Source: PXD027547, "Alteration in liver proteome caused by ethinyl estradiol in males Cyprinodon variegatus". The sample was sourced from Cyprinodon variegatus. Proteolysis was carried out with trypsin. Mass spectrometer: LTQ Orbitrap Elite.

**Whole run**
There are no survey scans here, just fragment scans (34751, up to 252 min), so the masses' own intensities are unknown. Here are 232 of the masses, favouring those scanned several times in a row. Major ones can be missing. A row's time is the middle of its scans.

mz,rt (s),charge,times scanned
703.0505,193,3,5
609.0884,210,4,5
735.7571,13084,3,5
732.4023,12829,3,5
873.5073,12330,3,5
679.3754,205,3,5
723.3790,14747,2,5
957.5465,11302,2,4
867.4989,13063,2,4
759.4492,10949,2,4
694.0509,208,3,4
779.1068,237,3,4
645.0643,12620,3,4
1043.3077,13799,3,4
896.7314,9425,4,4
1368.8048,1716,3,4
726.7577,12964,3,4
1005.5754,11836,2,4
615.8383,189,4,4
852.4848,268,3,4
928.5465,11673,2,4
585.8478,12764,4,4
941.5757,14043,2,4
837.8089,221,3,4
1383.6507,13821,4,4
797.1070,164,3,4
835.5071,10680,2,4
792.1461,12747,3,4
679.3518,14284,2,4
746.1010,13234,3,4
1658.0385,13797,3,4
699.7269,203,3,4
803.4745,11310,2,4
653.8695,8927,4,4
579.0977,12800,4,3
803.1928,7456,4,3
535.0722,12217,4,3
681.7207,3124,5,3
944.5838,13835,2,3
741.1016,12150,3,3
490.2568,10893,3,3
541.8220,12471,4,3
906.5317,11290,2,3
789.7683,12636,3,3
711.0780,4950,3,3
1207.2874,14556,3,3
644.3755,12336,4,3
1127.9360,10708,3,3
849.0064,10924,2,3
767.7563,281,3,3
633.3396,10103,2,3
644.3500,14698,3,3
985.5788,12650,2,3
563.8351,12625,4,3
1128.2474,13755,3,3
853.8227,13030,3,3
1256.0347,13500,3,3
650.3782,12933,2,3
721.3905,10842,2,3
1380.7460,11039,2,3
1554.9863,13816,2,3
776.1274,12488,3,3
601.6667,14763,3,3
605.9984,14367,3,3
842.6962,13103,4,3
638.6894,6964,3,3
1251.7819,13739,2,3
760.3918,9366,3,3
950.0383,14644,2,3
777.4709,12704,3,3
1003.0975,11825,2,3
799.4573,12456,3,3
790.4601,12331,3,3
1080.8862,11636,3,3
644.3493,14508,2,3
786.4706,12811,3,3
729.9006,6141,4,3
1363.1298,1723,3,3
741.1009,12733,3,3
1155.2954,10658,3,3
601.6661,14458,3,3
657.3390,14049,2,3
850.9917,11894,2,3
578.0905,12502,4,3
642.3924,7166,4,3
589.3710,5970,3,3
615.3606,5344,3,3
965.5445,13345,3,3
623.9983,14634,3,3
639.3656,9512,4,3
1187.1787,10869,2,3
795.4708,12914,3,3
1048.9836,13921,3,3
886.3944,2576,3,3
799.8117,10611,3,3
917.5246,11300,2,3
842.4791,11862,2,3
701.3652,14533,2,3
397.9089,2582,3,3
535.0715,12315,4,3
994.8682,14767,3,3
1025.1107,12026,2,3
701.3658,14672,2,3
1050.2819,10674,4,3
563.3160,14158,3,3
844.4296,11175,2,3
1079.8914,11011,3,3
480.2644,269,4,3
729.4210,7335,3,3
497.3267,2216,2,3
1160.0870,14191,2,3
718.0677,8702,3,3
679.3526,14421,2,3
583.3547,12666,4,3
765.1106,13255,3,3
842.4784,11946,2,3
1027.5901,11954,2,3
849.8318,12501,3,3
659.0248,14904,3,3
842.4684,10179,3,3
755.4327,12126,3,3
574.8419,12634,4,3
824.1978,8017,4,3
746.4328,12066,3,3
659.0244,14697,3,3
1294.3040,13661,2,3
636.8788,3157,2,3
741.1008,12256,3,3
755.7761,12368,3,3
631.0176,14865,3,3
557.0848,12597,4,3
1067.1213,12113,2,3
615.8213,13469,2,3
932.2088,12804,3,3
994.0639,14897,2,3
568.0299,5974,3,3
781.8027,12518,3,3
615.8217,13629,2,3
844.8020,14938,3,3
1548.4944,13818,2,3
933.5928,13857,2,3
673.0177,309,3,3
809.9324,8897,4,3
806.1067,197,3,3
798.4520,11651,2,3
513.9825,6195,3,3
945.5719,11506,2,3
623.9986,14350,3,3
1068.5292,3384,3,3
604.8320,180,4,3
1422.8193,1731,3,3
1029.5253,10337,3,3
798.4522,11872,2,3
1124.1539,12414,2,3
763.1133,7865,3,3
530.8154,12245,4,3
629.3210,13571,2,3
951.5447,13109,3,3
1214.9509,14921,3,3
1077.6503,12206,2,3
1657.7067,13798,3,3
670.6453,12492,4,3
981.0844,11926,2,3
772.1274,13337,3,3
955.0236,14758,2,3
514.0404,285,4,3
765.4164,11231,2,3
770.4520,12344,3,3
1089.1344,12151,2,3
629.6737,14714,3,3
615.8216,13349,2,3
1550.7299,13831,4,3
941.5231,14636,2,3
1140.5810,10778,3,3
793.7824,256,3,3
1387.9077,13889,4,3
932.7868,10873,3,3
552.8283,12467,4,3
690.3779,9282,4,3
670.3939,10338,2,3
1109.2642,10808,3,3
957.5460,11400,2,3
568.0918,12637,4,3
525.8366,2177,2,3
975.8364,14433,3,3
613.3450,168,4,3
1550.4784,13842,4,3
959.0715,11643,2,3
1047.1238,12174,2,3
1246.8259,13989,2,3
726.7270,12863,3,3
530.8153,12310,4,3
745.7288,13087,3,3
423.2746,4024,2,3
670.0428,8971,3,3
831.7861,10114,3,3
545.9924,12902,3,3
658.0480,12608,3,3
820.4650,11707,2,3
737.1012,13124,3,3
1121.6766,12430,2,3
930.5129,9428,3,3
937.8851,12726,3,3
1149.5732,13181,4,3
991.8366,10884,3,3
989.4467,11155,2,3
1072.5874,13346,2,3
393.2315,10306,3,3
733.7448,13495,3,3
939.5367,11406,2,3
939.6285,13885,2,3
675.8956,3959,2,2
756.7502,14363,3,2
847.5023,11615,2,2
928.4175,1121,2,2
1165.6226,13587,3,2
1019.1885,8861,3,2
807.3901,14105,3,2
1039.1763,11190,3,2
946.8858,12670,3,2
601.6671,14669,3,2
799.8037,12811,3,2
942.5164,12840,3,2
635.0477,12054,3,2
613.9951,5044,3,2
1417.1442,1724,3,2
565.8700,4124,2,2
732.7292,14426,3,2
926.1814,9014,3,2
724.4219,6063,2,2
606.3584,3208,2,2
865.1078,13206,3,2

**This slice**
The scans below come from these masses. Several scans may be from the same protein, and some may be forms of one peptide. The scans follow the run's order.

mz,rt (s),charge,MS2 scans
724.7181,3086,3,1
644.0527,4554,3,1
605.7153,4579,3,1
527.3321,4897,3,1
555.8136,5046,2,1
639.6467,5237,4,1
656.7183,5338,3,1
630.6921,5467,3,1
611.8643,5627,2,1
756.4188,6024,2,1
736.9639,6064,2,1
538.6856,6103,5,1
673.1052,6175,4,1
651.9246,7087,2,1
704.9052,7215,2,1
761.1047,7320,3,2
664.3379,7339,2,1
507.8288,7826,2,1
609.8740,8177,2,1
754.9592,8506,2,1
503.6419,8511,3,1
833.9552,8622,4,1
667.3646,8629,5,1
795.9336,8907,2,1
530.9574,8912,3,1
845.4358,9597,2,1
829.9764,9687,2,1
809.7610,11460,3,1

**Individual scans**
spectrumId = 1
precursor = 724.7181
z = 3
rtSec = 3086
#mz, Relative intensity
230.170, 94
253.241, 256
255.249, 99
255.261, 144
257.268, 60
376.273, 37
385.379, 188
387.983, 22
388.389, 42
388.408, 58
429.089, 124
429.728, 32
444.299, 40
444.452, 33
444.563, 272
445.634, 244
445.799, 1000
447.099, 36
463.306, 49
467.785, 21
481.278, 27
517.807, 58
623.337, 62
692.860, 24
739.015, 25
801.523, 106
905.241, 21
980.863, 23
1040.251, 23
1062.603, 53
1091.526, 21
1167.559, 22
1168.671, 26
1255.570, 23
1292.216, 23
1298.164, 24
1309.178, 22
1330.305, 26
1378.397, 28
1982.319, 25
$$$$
Call: (+229.16)-K(+229.16)VDC(+57.02)TANSNTC(+57.02)SK(+229.16) - probable
Source protein: Protein disulfide-isomerase (A0A3Q2DYC6)
Interpreted peaks:
230.170,intact tag
376.273,y1
463.306,y2
481.278,b4²⁺
623.337,y3
801.523,b3
1062.603,b5

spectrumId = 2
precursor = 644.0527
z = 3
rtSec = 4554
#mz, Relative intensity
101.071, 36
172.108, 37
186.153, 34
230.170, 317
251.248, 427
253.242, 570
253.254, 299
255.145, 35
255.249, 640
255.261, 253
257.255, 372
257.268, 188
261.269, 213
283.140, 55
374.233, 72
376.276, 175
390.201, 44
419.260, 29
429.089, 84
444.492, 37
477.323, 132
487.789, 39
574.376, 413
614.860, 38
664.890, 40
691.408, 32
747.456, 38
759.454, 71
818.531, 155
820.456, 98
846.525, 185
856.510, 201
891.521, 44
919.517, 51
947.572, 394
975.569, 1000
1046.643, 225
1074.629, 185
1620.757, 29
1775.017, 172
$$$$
Call: (+229.16)-C(+57.02)K(+229.16)VEVPGQPTK(+229.16) - confident
Source protein: Tubulin folding cofactor B (A0A3Q2CFH8)
Interpreted peaks:
101.071,immonium Q
230.170,intact tag
283.140,PGQ internal
374.233,b2²⁺
376.276,y1
390.201,b1
477.323,y2
574.376,y3
614.860,b7²⁺
747.456,b2
759.454,y5
818.531,a3
846.525,b3
856.510,y6
947.572,a4
975.569,b4
1046.643,a5
1074.629,b5

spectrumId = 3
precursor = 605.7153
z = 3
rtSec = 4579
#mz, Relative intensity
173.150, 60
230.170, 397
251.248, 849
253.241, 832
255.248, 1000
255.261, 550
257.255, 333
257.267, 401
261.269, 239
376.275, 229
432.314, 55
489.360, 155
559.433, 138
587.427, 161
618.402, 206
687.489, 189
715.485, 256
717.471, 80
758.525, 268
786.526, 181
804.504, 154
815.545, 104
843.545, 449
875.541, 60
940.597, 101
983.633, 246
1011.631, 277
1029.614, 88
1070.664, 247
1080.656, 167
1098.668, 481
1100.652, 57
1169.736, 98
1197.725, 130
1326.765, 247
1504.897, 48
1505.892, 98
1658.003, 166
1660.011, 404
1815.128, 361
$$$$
Call: (+229.16)-K(+229.16)QAGPASVELK(+229.16) - confident
Source protein: Protein disulfide-isomerase (A0A3Q2DYC6)
Interpreted peaks:
230.170,intact tag
376.275,y1
489.360,y2
559.433,a1
587.427,b1
618.402,y3
687.489,a2
715.485,b2
717.471,y4
758.525,a3
786.526,b3
804.504,y5
815.545,a4
843.545,b4
875.541,y6
940.597,b5
983.633,a6
1011.631,b6
1029.614,y8
1080.656,b7-H2O
1098.668,b7
1100.652,y9
1169.736,a8
1197.725,b8
1815.128,precursor

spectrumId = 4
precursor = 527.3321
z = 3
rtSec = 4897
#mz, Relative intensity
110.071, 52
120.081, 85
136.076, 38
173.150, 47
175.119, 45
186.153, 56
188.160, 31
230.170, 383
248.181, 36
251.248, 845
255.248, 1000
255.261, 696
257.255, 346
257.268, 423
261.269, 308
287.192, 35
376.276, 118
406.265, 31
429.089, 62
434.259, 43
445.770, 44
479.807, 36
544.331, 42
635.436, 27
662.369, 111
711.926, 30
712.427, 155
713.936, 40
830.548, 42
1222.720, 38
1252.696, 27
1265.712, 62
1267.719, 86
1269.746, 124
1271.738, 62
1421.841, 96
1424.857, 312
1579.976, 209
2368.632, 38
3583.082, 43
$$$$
Call: (+229.16)-GFLDQGK(+229.16)K(+229.16) - probable
Source protein: Protein disulfide-isomerase (A0A3Q2DYC6)
Interpreted peaks:
120.081,immonium F
230.170,intact tag
287.192,b1
376.276,y1
406.265,a2
434.259,b2
662.369,b4
1579.976,precursor

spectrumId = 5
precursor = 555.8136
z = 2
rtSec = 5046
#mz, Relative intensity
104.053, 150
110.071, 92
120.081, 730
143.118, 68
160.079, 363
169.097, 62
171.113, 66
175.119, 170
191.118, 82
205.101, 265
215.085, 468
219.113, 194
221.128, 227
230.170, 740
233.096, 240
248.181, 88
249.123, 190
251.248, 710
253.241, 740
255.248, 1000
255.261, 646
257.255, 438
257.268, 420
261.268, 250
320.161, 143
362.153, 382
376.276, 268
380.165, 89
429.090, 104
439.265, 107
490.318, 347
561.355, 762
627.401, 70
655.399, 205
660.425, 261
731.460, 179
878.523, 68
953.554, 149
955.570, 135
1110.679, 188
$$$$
Call: MTFAVANK(+229.16) - confident
Source protein: Protein disulfide-isomerase (A0A3Q2DYC6)
Interpreted peaks:
104.053,immonium M
120.081,immonium F
205.101,a2
215.085,b2-H2O
230.170,intact tag
233.096,b2
320.161,TFA internal
362.153,b3-H2O
376.276,y1
380.165,b3
490.318,y2
561.355,y3
660.425,y4
731.460,y5
878.523,y6

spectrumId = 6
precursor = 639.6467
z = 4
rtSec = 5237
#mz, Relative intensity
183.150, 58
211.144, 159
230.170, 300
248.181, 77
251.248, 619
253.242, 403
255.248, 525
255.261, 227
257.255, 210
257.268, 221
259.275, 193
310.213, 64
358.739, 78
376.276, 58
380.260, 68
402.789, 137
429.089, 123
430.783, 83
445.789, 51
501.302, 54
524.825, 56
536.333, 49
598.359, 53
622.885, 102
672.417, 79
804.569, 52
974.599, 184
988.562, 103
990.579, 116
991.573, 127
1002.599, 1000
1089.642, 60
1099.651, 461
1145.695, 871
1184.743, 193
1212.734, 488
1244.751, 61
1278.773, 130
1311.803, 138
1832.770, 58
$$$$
Call: (+229.16)-K(+229.16)EATNPLVVPEDAK(+229.16)K(+229.16) - confident
Source protein: Protein disulfide-isomerase (A0A3Q2DYC6)
Interpreted peaks:
183.150,PL-CO internal
211.144,PL internal
230.170,intact tag
310.213,PLV internal
358.739,b2²⁺
376.276,y1
402.789,y3²⁺
524.825,y5²⁺
598.359,b7-NH3²⁺
622.885,y7²⁺
672.417,y8²⁺
804.569,y3
974.599,a5
1002.599,b5
1099.651,b6
1145.695,y6
1184.743,a7
1212.734,b7
1244.751,y7
1311.803,b8

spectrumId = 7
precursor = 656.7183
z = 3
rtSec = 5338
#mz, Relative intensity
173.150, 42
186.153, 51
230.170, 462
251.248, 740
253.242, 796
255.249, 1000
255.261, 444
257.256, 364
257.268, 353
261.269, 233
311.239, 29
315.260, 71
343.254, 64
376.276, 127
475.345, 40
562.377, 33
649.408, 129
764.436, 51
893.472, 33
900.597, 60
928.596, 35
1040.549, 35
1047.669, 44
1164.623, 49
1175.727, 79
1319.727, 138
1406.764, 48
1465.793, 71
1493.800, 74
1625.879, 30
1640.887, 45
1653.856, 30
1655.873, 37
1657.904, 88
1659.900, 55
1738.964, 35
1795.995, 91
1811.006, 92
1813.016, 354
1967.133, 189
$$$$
Call: (+229.16)-LNNK(+229.16)FEDSSVK(+229.16) - probable
Source protein: Protein disulfide-isomerase (A0A3Q2DYC6)
Interpreted peaks:
230.170,intact tag
315.260,a1
343.254,b1
376.276,y1
475.345,y2
562.377,y3
649.408,y4
764.436,y5
893.472,y6
900.597,a4
928.596,b4
1040.549,y7
1319.727,b7
1406.764,b8
1493.800,b9
1625.879,y10

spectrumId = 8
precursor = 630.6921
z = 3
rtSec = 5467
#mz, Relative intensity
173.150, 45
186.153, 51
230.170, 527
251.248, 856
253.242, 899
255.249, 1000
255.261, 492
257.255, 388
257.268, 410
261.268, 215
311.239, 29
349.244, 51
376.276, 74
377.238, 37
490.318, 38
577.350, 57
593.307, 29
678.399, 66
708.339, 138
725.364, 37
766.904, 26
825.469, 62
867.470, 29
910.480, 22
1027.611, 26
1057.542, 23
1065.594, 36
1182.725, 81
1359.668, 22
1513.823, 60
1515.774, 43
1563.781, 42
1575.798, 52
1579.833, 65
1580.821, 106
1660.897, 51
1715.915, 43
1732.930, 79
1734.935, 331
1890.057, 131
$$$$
Call: (+229.16)-FSEDK(+229.16)FTSNK(+229.16) - probable
Source protein: Protein disulfide-isomerase (A0A3Q2DYC6)
Interpreted peaks:
230.170,intact tag
349.244,a1
376.276,y1
377.238,b1
490.318,y2
577.350,y3
593.307,b3
678.399,y4
708.339,b4
825.469,y5
1065.594,b5
1182.725,y6
1513.823,y9
1890.057,precursor

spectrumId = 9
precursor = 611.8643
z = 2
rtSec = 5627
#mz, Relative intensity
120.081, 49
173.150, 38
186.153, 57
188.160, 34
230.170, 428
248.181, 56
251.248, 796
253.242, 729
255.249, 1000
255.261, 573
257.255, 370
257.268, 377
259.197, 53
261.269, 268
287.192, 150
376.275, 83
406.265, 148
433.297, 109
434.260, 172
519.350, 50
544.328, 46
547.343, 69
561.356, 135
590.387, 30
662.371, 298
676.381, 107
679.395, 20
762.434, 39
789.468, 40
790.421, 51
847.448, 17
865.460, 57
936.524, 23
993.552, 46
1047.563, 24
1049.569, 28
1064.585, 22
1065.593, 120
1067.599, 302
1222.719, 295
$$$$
Compared with scan 4, this peptide measures about 357.26 Da lighter. The peaks in common include that scan's b1, b2, b4 and y1.
Call: (+229.16)-GFLDQGK(+229.16) - confident
Source protein: Protein disulfide-isomerase (A0A3Q2DYC6)
Interpreted peaks:
120.081,immonium F
230.170,intact tag
259.197,a1
287.192,b1
376.275,y1
406.265,a2
433.297,y2
434.260,b2
519.350,a3
544.328,y3-NH3
547.343,b3
561.356,y3
662.371,b4
676.381,y4
789.468,y5
847.448,b6
1222.719,precursor

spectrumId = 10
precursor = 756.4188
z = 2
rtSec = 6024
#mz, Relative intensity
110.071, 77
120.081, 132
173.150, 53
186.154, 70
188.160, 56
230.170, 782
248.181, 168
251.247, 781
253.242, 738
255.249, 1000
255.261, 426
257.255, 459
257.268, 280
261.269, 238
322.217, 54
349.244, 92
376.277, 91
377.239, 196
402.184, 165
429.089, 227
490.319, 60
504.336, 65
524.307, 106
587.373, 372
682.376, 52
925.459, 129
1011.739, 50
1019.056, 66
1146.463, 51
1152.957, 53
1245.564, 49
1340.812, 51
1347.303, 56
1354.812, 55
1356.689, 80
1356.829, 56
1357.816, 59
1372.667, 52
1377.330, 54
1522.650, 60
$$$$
Call: (+229.16)-FFASQDPNK(+229.16) - probable
Source protein: Uncharacterized protein (A0A3Q2D9U9)
Interpreted peaks:
120.081,immonium F
230.170,intact tag
349.244,a1
376.277,y1
377.239,b1
490.319,y2
524.307,b2
587.373,y3
682.376,b4
925.459,b6

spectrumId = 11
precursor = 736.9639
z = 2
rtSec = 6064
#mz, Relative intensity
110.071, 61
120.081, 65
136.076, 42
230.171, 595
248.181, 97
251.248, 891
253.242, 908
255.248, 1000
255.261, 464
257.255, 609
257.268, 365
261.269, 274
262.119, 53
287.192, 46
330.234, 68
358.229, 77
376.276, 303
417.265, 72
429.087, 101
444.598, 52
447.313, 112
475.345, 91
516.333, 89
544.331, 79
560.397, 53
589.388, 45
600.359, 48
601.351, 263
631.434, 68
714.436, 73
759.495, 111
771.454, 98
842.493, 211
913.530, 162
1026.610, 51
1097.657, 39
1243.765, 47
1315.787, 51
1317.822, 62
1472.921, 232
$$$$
Call: (+229.16)-GASVGIGAAIAK(+229.16) - confident
Source protein: Dehydrogenase/reductase SDR family member 11 (A0A3Q2D9Y8)
Interpreted peaks:
230.171,intact tag
287.192,b1
330.234,a2
358.229,b2
376.276,y1
417.265,a3
447.313,y2
516.333,a4
544.331,b4
560.397,y3
601.351,b5
631.434,y4
714.436,b6
759.495,y6
771.454,b7
842.493,b8
913.530,b9
1026.610,b10
1097.657,b11
1472.921,precursor

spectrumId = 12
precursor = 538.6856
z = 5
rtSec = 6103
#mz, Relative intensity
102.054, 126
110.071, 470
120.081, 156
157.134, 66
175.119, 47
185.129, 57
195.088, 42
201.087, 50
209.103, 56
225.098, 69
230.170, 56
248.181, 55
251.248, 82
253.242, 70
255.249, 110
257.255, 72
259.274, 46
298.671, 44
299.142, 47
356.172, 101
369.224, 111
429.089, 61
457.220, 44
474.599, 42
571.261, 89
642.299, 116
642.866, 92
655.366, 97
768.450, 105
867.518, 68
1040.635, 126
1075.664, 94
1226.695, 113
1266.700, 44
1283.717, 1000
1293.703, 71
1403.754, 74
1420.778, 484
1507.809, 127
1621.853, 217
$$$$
Call: FAHTNAEALLNSHGGEGVVLFRPPR - confident
Source protein: Protein disulfide-isomerase (A0A3Q2DYC6)
Interpreted peaks:
102.054,immonium E
110.071,immonium H
120.081,immonium F
157.134,AL-CO internal
175.119,y1
185.129,AL internal
195.088,HG internal
201.087,AE internal
209.103,AH internal
225.098,SH internal
356.172,b3
369.224,y3
457.220,b4
571.261,b5
642.299,b6
655.366,y5-NH3
768.450,y6-NH3
867.518,y7-NH3
1040.635,y9
1226.695,y11
1266.700,y12-NH3
1283.717,y12
1403.754,y13-NH3
1420.778,y13
1507.809,y14
1621.853,y15

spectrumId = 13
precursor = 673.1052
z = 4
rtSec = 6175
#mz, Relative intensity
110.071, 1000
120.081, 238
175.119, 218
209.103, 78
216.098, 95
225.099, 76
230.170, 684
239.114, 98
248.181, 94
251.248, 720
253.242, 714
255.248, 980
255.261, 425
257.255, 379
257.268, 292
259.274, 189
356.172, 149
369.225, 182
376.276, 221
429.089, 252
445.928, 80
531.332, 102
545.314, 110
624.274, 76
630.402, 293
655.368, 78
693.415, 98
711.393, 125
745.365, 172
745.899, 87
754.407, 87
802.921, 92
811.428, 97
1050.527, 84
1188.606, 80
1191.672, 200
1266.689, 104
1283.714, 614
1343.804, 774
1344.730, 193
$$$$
The same neutral mass as scan 12, at another charge. The peaks in common include scan 12's b3, y1, y3 and y12.
Call: FAHTNAEALLNSHGGEGVVLFRPPR - probable
Source protein: Protein disulfide-isomerase (A0A3Q2DYC6)
Interpreted peaks:
110.071,immonium H
120.081,immonium F
175.119,y1
356.172,b3
369.225,y3
655.368,y5-NH3
745.899,y14-NH3²⁺
754.407,y14²⁺
802.921,y15-NH3²⁺
811.428,y15²⁺
1050.527,b10-H2O
1266.689,y12-NH3
1283.714,y12

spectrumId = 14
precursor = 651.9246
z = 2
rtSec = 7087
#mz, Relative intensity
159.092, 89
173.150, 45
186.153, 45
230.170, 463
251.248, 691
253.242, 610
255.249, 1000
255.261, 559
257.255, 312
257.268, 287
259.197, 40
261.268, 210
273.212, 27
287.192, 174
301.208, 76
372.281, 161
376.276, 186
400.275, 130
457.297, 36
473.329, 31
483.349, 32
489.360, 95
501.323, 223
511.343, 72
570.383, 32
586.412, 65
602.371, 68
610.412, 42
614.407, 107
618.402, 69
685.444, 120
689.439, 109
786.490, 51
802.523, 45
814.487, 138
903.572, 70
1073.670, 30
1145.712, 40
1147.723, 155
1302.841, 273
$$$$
Call: (+229.16)-GITIAELK(+229.16) - confident
Source protein: Tubulin folding cofactor B (A0A3Q2CFH8)
Interpreted peaks:
230.170,intact tag
259.197,a1
287.192,b1
372.281,a2
376.276,y1
400.275,b2
473.329,a3
489.360,y2
501.323,b3
586.412,a4
614.407,b4
618.402,y3
685.444,b5
689.439,y4
786.490,a6
802.523,y5
814.487,b6
903.572,y6
1302.841,precursor

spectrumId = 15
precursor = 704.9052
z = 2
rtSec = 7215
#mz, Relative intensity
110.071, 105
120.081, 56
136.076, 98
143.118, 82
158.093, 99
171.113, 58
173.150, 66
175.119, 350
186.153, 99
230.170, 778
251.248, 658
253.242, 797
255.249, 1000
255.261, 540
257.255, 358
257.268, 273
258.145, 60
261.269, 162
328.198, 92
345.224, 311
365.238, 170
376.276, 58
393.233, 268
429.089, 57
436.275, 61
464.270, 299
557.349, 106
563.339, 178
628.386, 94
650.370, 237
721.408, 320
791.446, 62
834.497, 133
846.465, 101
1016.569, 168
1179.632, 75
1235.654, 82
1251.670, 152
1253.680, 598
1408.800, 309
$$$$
Call: (+229.16)-YAVSALTEGLR - confident
Source protein: Dehydrogenase/reductase SDR family member 11 (A0A3Q2D9Y8)
Interpreted peaks:
136.076,immonium Y
158.093,y1-NH3
175.119,y1
230.170,intact tag
258.145,AVS internal
328.198,y3-NH3
345.224,y3
365.238,a1
393.233,b1
436.275,a2
464.270,b2
563.339,b3
650.370,b4
721.408,b5
834.497,b6
846.465,y8
1016.569,y10
1408.800,precursor

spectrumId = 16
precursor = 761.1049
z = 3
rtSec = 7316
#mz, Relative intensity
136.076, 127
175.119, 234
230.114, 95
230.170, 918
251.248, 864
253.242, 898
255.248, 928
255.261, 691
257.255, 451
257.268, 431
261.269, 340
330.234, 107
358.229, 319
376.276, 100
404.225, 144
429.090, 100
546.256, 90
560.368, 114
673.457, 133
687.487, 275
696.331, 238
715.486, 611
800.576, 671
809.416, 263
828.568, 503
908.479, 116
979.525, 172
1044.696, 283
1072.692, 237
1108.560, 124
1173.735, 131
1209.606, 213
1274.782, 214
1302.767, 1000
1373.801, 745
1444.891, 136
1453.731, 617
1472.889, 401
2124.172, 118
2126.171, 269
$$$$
Call: (+229.16)-QK(+229.16)LPFTEAVIYETQR - confident
Source protein: Cytochrome P450 2K4-like (A0A3Q2DC04)
Interpreted peaks:
136.076,immonium Y
175.119,y1
230.114,TQ internal
230.170,intact tag
330.234,a1
358.229,b1
404.225,y3
546.256,PFTEA internal
687.487,a2
696.331,y5
715.486,b2
800.576,a3
809.416,y6
828.568,b3
908.479,y7
979.525,y8
1044.696,a5
1072.692,b5
1108.560,y9
1173.735,b6
1209.606,y10
1444.891,a9
1453.731,y12
1472.889,b9

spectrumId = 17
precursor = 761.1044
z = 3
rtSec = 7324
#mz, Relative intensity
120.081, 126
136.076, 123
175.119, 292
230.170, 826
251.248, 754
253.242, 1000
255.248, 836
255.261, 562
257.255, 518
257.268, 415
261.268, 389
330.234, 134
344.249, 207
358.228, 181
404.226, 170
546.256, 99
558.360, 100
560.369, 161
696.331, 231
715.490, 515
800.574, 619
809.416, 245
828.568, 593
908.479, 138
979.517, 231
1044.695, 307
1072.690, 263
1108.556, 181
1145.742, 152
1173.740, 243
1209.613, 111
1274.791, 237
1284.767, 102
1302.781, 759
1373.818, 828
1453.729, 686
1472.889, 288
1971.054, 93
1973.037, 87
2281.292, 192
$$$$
The same precursor as scan 16 and at about the same time. The peaks in common include scan 16's y3, y5, y6, y7, y8, y9, y10 and y12.
Call: (+229.16)-QK(+229.16)LPFTEAVIYETQR - confident
Source protein: Cytochrome P450 2K4-like (A0A3Q2DC04)
Interpreted peaks:
120.081,immonium F
136.076,immonium Y
175.119,y1
230.170,intact tag
330.234,a1
358.228,b1
404.226,y3
546.256,PFTEA internal
696.331,y5
715.490,b2
800.574,a3
809.416,y6
828.568,b3
908.479,y7
979.517,y8
1044.695,a5
1072.690,b5
1108.556,y9
1145.742,a6
1173.740,b6
1209.613,y10
1274.791,a7
1284.767,b7-H2O
1302.781,b7
1373.818,b8
1453.729,y12
1472.889,b9
2281.292,precursor

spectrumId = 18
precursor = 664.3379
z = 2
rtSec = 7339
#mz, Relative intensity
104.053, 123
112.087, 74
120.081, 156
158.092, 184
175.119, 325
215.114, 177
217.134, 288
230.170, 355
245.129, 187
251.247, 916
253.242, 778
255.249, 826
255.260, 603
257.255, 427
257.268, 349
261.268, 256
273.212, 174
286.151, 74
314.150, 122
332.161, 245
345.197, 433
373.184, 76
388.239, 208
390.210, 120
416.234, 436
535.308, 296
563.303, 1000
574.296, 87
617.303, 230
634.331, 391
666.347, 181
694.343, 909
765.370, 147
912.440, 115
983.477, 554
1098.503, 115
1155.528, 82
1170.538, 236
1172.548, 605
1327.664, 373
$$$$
Call: (+229.16)-DAFMPFSAGR - confident
Source protein: Cytochrome P450 2K4-like (A0A3Q2DC04)
Interpreted peaks:
104.053,immonium M
112.087,immonium R-NH3
120.081,immonium F
158.092,y1-NH3
175.119,y1
215.114,y2-NH3
217.134,PF-CO internal
230.170,intact tag
245.129,PF internal
286.151,y3-NH3
314.150,PFS-H2O internal
332.161,PFS internal
345.197,b1
373.184,y4-NH3
388.239,a2
390.210,y4
416.234,b2
535.308,a3
563.303,b3
617.303,y6-NH3
634.331,y6
666.347,a4
694.343,b4
765.370,y7
912.440,y8
983.477,y9
1327.664,precursor

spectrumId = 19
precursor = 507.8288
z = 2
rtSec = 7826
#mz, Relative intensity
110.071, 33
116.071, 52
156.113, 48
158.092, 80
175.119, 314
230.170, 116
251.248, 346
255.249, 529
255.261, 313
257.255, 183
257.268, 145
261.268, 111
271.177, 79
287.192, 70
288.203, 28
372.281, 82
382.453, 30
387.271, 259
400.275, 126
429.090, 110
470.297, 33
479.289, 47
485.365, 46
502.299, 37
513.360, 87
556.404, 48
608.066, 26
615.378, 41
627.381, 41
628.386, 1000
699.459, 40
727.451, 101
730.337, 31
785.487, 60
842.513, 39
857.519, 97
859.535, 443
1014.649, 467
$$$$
Call: (+229.16)-GLLDVLR - confident
Source protein: Uncharacterized protein (A0A3Q2D9U9)
Interpreted peaks:
158.092,y1-NH3
175.119,y1
230.170,intact tag
271.177,y2-NH3
287.192,b1
288.203,y2
372.281,a2
387.271,y3
400.275,b2
485.365,a3
502.299,y4
513.360,b3
615.378,y5
628.386,b4
699.459,a5
727.451,b5
1014.649,precursor

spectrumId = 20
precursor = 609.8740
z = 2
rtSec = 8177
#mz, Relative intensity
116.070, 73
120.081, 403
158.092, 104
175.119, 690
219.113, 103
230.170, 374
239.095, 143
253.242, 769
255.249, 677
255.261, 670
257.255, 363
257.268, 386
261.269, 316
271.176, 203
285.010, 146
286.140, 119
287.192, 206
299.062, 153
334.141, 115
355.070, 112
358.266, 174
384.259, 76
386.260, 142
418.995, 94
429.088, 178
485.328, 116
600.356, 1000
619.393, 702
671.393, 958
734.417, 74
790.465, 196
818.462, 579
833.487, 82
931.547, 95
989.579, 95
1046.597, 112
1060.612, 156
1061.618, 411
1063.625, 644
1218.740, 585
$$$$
Call: (+229.16)-GVVDAFLIR - confident
Source protein: Cytochrome P450 2K4-like (A0A3Q2DC04)
Interpreted peaks:
120.081,immonium F
158.092,y1-NH3
175.119,y1
219.113,AF internal
230.170,intact tag
271.176,y2-NH3
286.140,VDA internal
287.192,b1
334.141,DAF internal
358.266,a2
384.259,y3-NH3
386.260,b2
485.328,b3
600.356,b4
619.393,y5
671.393,b5
734.417,y6
790.465,a6
818.462,b6
833.487,y7
931.547,b7
1218.740,precursor

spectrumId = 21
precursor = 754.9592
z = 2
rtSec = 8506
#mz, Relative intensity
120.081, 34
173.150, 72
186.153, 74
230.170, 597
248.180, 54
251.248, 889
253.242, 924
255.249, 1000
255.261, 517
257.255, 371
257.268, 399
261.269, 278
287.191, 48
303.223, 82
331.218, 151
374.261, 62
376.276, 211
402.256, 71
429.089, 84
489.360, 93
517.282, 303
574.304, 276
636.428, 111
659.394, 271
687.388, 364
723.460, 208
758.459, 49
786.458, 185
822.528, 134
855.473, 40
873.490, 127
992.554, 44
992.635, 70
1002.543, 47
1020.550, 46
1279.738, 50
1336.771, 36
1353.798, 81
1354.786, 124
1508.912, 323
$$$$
Call: (+229.16)-TADGIVSFLK(+229.16) - confident
Source protein: Protein disulfide-isomerase (A0A3Q2DYC6)
Interpreted peaks:
120.081,immonium F
230.170,intact tag
303.223,a1
331.218,b1
374.261,a2
376.276,y1
402.256,b2
489.360,y2
517.282,b3
574.304,b4
636.428,y3
659.394,a5
687.388,b5
723.460,y4
758.459,a6
786.458,b6
822.528,y5
855.473,b7-H2O
873.490,b7
992.635,y7
1002.543,b8-H2O
1020.550,b8
1508.912,precursor

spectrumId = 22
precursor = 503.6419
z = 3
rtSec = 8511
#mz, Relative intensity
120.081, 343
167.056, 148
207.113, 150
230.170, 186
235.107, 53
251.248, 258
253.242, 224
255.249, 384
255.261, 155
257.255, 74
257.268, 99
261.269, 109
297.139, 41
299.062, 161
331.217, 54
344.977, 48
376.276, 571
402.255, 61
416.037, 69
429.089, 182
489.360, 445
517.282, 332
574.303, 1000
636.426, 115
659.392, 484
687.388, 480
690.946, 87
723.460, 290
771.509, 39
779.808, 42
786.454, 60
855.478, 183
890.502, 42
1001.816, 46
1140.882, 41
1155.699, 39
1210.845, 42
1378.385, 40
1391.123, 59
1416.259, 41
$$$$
Same neutral mass as scan 21, in a different charge state and at about the same time. Recurring here: that scan's b3, b4, b5, b6, y1, y2, y3 and y4.
Call: (+229.16)-TADGIVSFLK(+229.16) - confident
Source protein: Protein disulfide-isomerase (A0A3Q2DYC6)
Interpreted peaks:
120.081,immonium F
207.113,SF-CO internal
230.170,intact tag
235.107,SF internal
331.217,b1
376.276,y1
402.255,b2
489.360,y2
517.282,b3
574.303,b4
636.426,y3
659.392,a5
687.388,b5
723.460,y4
786.454,b6
855.478,b7-H2O

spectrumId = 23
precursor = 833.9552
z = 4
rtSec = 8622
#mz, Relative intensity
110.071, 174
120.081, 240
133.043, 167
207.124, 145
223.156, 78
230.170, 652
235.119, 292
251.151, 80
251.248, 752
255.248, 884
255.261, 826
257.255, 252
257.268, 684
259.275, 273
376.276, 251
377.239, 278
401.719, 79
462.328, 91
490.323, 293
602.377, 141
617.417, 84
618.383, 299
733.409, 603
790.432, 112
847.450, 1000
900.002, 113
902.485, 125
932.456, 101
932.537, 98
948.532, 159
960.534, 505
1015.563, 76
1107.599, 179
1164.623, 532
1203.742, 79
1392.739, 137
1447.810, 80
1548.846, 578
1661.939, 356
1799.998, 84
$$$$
Call: (+229.16)-FIQDNIFGIC(+57.02)PHLTEDNK(+229.16)DQLK(+229.16) - confident
Source protein: Protein disulfide-isomerase (A0A3Q2DYC6)
Interpreted peaks:
110.071,immonium H
120.081,immonium F
133.043,immonium C(cam)
207.124,PH-CO internal
223.156,HL-CO internal
230.170,intact tag
235.119,PH internal
251.151,HL internal
376.276,y1
377.239,b1
462.328,a2
490.323,b2
602.377,y6²⁺
617.417,y3
618.383,b3
733.409,b4
847.450,b5
900.002,y11²⁺
932.537,a6
948.532,y12²⁺
960.534,b6
1107.599,b7
1164.623,b8
1203.742,y6
1447.810,y8
1548.846,y9
1661.939,y10

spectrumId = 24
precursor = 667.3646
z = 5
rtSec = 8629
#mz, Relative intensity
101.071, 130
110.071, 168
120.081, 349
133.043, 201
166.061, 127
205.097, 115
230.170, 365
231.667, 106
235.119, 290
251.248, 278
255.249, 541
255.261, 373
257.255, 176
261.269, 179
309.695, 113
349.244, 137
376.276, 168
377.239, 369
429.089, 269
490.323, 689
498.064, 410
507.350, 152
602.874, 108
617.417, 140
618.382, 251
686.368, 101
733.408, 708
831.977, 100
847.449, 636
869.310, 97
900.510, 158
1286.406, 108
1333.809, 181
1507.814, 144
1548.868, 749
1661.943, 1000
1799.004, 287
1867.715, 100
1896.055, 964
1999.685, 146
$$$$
Same neutral mass as scan 23, at another charge and at about the same time. Recurring here: that scan's b2, b3, b4, b5, y1, y3, y9 and y10.
Call: (+229.16)-FIQDNIFGIC(+57.02)PHLTEDNK(+229.16)DQLK(+229.16) - confident
Source protein: Protein disulfide-isomerase (A0A3Q2DYC6)
Interpreted peaks:
101.071,immonium Q
110.071,immonium H
120.081,immonium F
133.043,immonium C(cam)
205.097,FG internal
230.170,intact tag
235.119,PH internal
349.244,a1
376.276,y1
377.239,b1
490.323,b2
617.417,y3
618.382,b3
733.408,b4
847.449,b5
1548.868,y9
1661.943,y10
1799.004,y11
1896.055,y12

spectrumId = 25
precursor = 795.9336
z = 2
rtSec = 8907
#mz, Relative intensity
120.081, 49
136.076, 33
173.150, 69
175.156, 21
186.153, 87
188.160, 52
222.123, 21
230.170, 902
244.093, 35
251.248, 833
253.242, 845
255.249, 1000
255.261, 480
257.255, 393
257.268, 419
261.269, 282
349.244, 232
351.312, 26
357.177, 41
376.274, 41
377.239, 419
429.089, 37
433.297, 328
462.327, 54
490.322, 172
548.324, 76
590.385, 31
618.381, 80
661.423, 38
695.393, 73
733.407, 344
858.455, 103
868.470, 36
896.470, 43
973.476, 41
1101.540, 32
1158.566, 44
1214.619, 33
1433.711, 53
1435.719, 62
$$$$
Call: (+229.16)-FLQDYFDGK(+229.16) - confident
Source protein: Protein disulfide-isomerase (A0A3Q2DYC6)
Interpreted peaks:
120.081,immonium F
136.076,immonium Y
230.170,intact tag
349.244,a1
357.177,LQD internal
376.274,y1
377.239,b1
433.297,y2
462.327,a2
490.322,b2
548.324,y3
590.385,a3
618.381,b3
695.393,y4
733.407,b4
858.455,y5
868.470,a5
896.470,b5
973.476,y6
1101.540,y7
1158.566,b7
1214.619,y8

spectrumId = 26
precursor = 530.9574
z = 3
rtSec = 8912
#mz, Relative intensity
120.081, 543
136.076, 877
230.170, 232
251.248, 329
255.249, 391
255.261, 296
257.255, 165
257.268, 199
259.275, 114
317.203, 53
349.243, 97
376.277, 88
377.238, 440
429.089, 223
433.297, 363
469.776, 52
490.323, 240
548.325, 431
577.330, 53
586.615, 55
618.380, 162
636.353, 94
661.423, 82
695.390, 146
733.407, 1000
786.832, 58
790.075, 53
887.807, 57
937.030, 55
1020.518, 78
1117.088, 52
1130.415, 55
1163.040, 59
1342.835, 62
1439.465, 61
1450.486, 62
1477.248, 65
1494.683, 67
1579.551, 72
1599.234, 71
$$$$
The same neutral mass as scan 25, in a different charge state and at about the same time. Recurring here: that scan's b1, b2, b3, b4, y1, y2, y3 and y4.
Call: (+229.16)-FLQDYFDGK(+229.16) - confident
Source protein: Protein disulfide-isomerase (A0A3Q2DYC6)
Interpreted peaks:
120.081,immonium F
136.076,immonium Y
230.170,intact tag
349.243,a1
376.277,y1
377.238,b1
433.297,y2
490.323,b2
548.325,y3
618.380,b3
695.390,y4
733.407,b4

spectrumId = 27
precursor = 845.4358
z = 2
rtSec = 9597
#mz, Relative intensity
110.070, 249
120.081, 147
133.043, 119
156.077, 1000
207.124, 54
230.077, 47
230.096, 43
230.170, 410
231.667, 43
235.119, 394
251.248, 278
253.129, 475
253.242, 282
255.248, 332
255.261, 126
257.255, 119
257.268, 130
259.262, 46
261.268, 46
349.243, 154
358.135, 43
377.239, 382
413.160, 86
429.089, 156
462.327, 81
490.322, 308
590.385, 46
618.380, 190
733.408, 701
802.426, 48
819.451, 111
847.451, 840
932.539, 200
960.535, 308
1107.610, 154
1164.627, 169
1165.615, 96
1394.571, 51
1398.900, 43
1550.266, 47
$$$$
Relative to scan 24, this peptide measures about 1642.93 Da lighter. Recurring here: scan 24's b1, b2, b3, b4 and b5. Moved by the same mass: that scan's y11 to 156.077 (y1 here), y12 to 253.129 (y2 here).
Call: (+229.16)-FIQDNIFGIC(+57.02)PH - confident
Source protein: Protein disulfide-isomerase (A0A3Q2DYC6)
Interpreted peaks:
110.070,immonium H
120.081,immonium F
133.043,immonium C(cam)
156.077,y1
230.077,DN internal
230.170,intact tag
235.119,y2-H2O
253.129,y2
349.243,a1
358.135,QDN internal
377.239,b1
413.160,y3
462.327,a2
490.322,b2
590.385,a3
618.380,b3
733.408,b4
819.451,a5
847.451,b5
932.539,a6
960.535,b6
1107.610,b7
1164.627,b8

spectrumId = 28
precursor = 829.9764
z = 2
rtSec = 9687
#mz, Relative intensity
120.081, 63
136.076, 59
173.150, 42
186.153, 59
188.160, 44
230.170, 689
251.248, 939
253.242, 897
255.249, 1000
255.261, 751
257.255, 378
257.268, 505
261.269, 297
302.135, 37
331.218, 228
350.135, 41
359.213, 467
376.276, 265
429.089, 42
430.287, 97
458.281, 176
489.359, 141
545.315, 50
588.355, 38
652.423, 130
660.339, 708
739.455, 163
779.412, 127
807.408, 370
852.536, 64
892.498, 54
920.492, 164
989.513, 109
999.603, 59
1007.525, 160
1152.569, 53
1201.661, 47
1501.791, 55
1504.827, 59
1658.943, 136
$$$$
Call: (+229.16)-EVSDFISYLK(+229.16) - confident
Source protein: Protein disulfide-isomerase (A0A3Q2DYC6)
Interpreted peaks:
120.081,immonium F
136.076,immonium Y
230.170,intact tag
302.135,VSD internal
331.218,a1
350.135,SDF internal
359.213,b1
376.276,y1
430.287,a2
458.281,b2
489.359,y2
545.315,b3
652.423,y3
660.339,b4
739.455,y4
779.412,a5
807.408,b5
852.536,y5
892.498,a6
920.492,b6
989.513,b7-H2O
999.603,y6
1007.525,b7
1152.569,b8-H2O
1201.661,y8
1658.943,precursor

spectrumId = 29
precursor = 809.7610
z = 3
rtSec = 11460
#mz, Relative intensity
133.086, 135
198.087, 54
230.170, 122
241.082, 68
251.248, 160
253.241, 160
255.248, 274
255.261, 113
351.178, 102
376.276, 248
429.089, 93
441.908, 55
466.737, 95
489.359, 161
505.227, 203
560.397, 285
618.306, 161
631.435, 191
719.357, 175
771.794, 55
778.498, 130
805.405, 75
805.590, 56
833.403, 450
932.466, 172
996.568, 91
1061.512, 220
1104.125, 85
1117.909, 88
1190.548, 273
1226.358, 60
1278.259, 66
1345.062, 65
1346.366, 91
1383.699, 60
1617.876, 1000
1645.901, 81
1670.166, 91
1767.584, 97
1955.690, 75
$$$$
Call: (+229.16)-C(+57.02)DLTNVEEIQSMFAAIK(+229.16) - confident
Source protein: Dehydrogenase/reductase SDR family member 11 (A0A3Q2D9Y8)
Interpreted peaks:
230.170,intact tag
376.276,y1
489.359,y2
505.227,b2
560.397,y3
618.306,b3
631.435,y4
719.357,b4
778.498,y5
805.405,a5
833.403,b5
932.466,b6
996.568,y7
1061.512,b7
1190.548,b8

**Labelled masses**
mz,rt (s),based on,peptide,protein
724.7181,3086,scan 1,(+229.16)-K(+229.16)VDC(+57.02)TANSNTC(+57.02)SK(+229.16),Protein disulfide-isomerase (A0A3Q2DYC6)
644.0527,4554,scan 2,(+229.16)-C(+57.02)K(+229.16)VEVPGQPTK(+229.16),Tubulin folding cofactor B (A0A3Q2CFH8)
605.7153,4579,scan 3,(+229.16)-K(+229.16)QAGPASVELK(+229.16),Protein disulfide-isomerase (A0A3Q2DYC6)
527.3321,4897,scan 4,(+229.16)-GFLDQGK(+229.16)K(+229.16),Protein disulfide-isomerase (A0A3Q2DYC6)
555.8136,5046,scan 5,MTFAVANK(+229.16),Protein disulfide-isomerase (A0A3Q2DYC6)
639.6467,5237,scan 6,(+229.16)-K(+229.16)EATNPLVVPEDAK(+229.16)K(+229.16),Protein disulfide-isomerase (A0A3Q2DYC6)
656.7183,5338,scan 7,(+229.16)-LNNK(+229.16)FEDSSVK(+229.16),Protein disulfide-isomerase (A0A3Q2DYC6)
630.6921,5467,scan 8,(+229.16)-FSEDK(+229.16)FTSNK(+229.16),Protein disulfide-isomerase (A0A3Q2DYC6)
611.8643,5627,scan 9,(+229.16)-GFLDQGK(+229.16),Protein disulfide-isomerase (A0A3Q2DYC6)
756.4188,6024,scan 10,(+229.16)-FFASQDPNK(+229.16),Uncharacterized protein (A0A3Q2D9U9)
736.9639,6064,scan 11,(+229.16)-GASVGIGAAIAK(+229.16),Dehydrogenase/reductase SDR family member 11 (A0A3Q2D9Y8)
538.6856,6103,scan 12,FAHTNAEALLNSHGGEGVVLFRPPR,Protein disulfide-isomerase (A0A3Q2DYC6)
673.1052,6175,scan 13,FAHTNAEALLNSHGGEGVVLFRPPR,Protein disulfide-isomerase (A0A3Q2DYC6)
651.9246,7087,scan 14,(+229.16)-GITIAELK(+229.16),Tubulin folding cofactor B (A0A3Q2CFH8)
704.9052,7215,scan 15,(+229.16)-YAVSALTEGLR,Dehydrogenase/reductase SDR family member 11 (A0A3Q2D9Y8)
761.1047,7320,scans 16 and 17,(+229.16)-QK(+229.16)LPFTEAVIYETQR,Cytochrome P450 2K4-like (A0A3Q2DC04)
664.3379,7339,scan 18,(+229.16)-DAFMPFSAGR,Cytochrome P450 2K4-like (A0A3Q2DC04)
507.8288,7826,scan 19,(+229.16)-GLLDVLR,Uncharacterized protein (A0A3Q2D9U9)
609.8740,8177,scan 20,(+229.16)-GVVDAFLIR,Cytochrome P450 2K4-like (A0A3Q2DC04)
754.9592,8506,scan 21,(+229.16)-TADGIVSFLK(+229.16),Protein disulfide-isomerase (A0A3Q2DYC6)
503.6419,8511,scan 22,(+229.16)-TADGIVSFLK(+229.16),Protein disulfide-isomerase (A0A3Q2DYC6)
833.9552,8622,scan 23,(+229.16)-FIQDNIFGIC(+57.02)PHLTEDNK(+229.16)DQLK(+229.16),Protein disulfide-isomerase (A0A3Q2DYC6)
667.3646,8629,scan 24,(+229.16)-FIQDNIFGIC(+57.02)PHLTEDNK(+229.16)DQLK(+229.16),Protein disulfide-isomerase (A0A3Q2DYC6)
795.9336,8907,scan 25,(+229.16)-FLQDYFDGK(+229.16),Protein disulfide-isomerase (A0A3Q2DYC6)
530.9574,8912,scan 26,(+229.16)-FLQDYFDGK(+229.16),Protein disulfide-isomerase (A0A3Q2DYC6)
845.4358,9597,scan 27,(+229.16)-FIQDNIFGIC(+57.02)PH,Protein disulfide-isomerase (A0A3Q2DYC6)
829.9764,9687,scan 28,(+229.16)-EVSDFISYLK(+229.16),Protein disulfide-isomerase (A0A3Q2DYC6)
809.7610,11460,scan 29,(+229.16)-C(+57.02)DLTNVEEIQSMFAAIK(+229.16),Dehydrogenase/reductase SDR family member 11 (A0A3Q2D9Y8)

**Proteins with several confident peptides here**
- Scans 1, 3, 4, 5, 6, 7, 8, 9, 12, 13, 21, 22, 23, 24, 25, 26, 27 and 28: 14 peptides of Protein disulfide-isomerase (A0A3Q2DYC6). These scans cover residues 71-83, 109-129, 173-218, 222-243, 276-291, 339-347 and 459-483 of its 494 residues.
- Scans 2 and 14: 2 peptides of Tubulin folding cofactor B (A0A3Q2CFH8). These scans cover residues 33-40 and 166-176 of its 245 residues.
- Scans 10 and 19: 2 peptides of Uncharacterized protein (A0A3Q2D9U9). These scans cover residues 67-73 and 958-966 of its 975 residues.
- Scans 11, 15 and 29: 3 peptides of Dehydrogenase/reductase SDR family member 11 (A0A3Q2D9Y8). These scans cover residues 13-24, 64-80 and 166-176 of its 255 residues.
- Scans 16, 17, 18 and 20: 3 peptides of Cytochrome P450 2K4-like (A0A3Q2DC04). These scans cover residues 280-288, 362-376 and 442-451 of its 511 residues.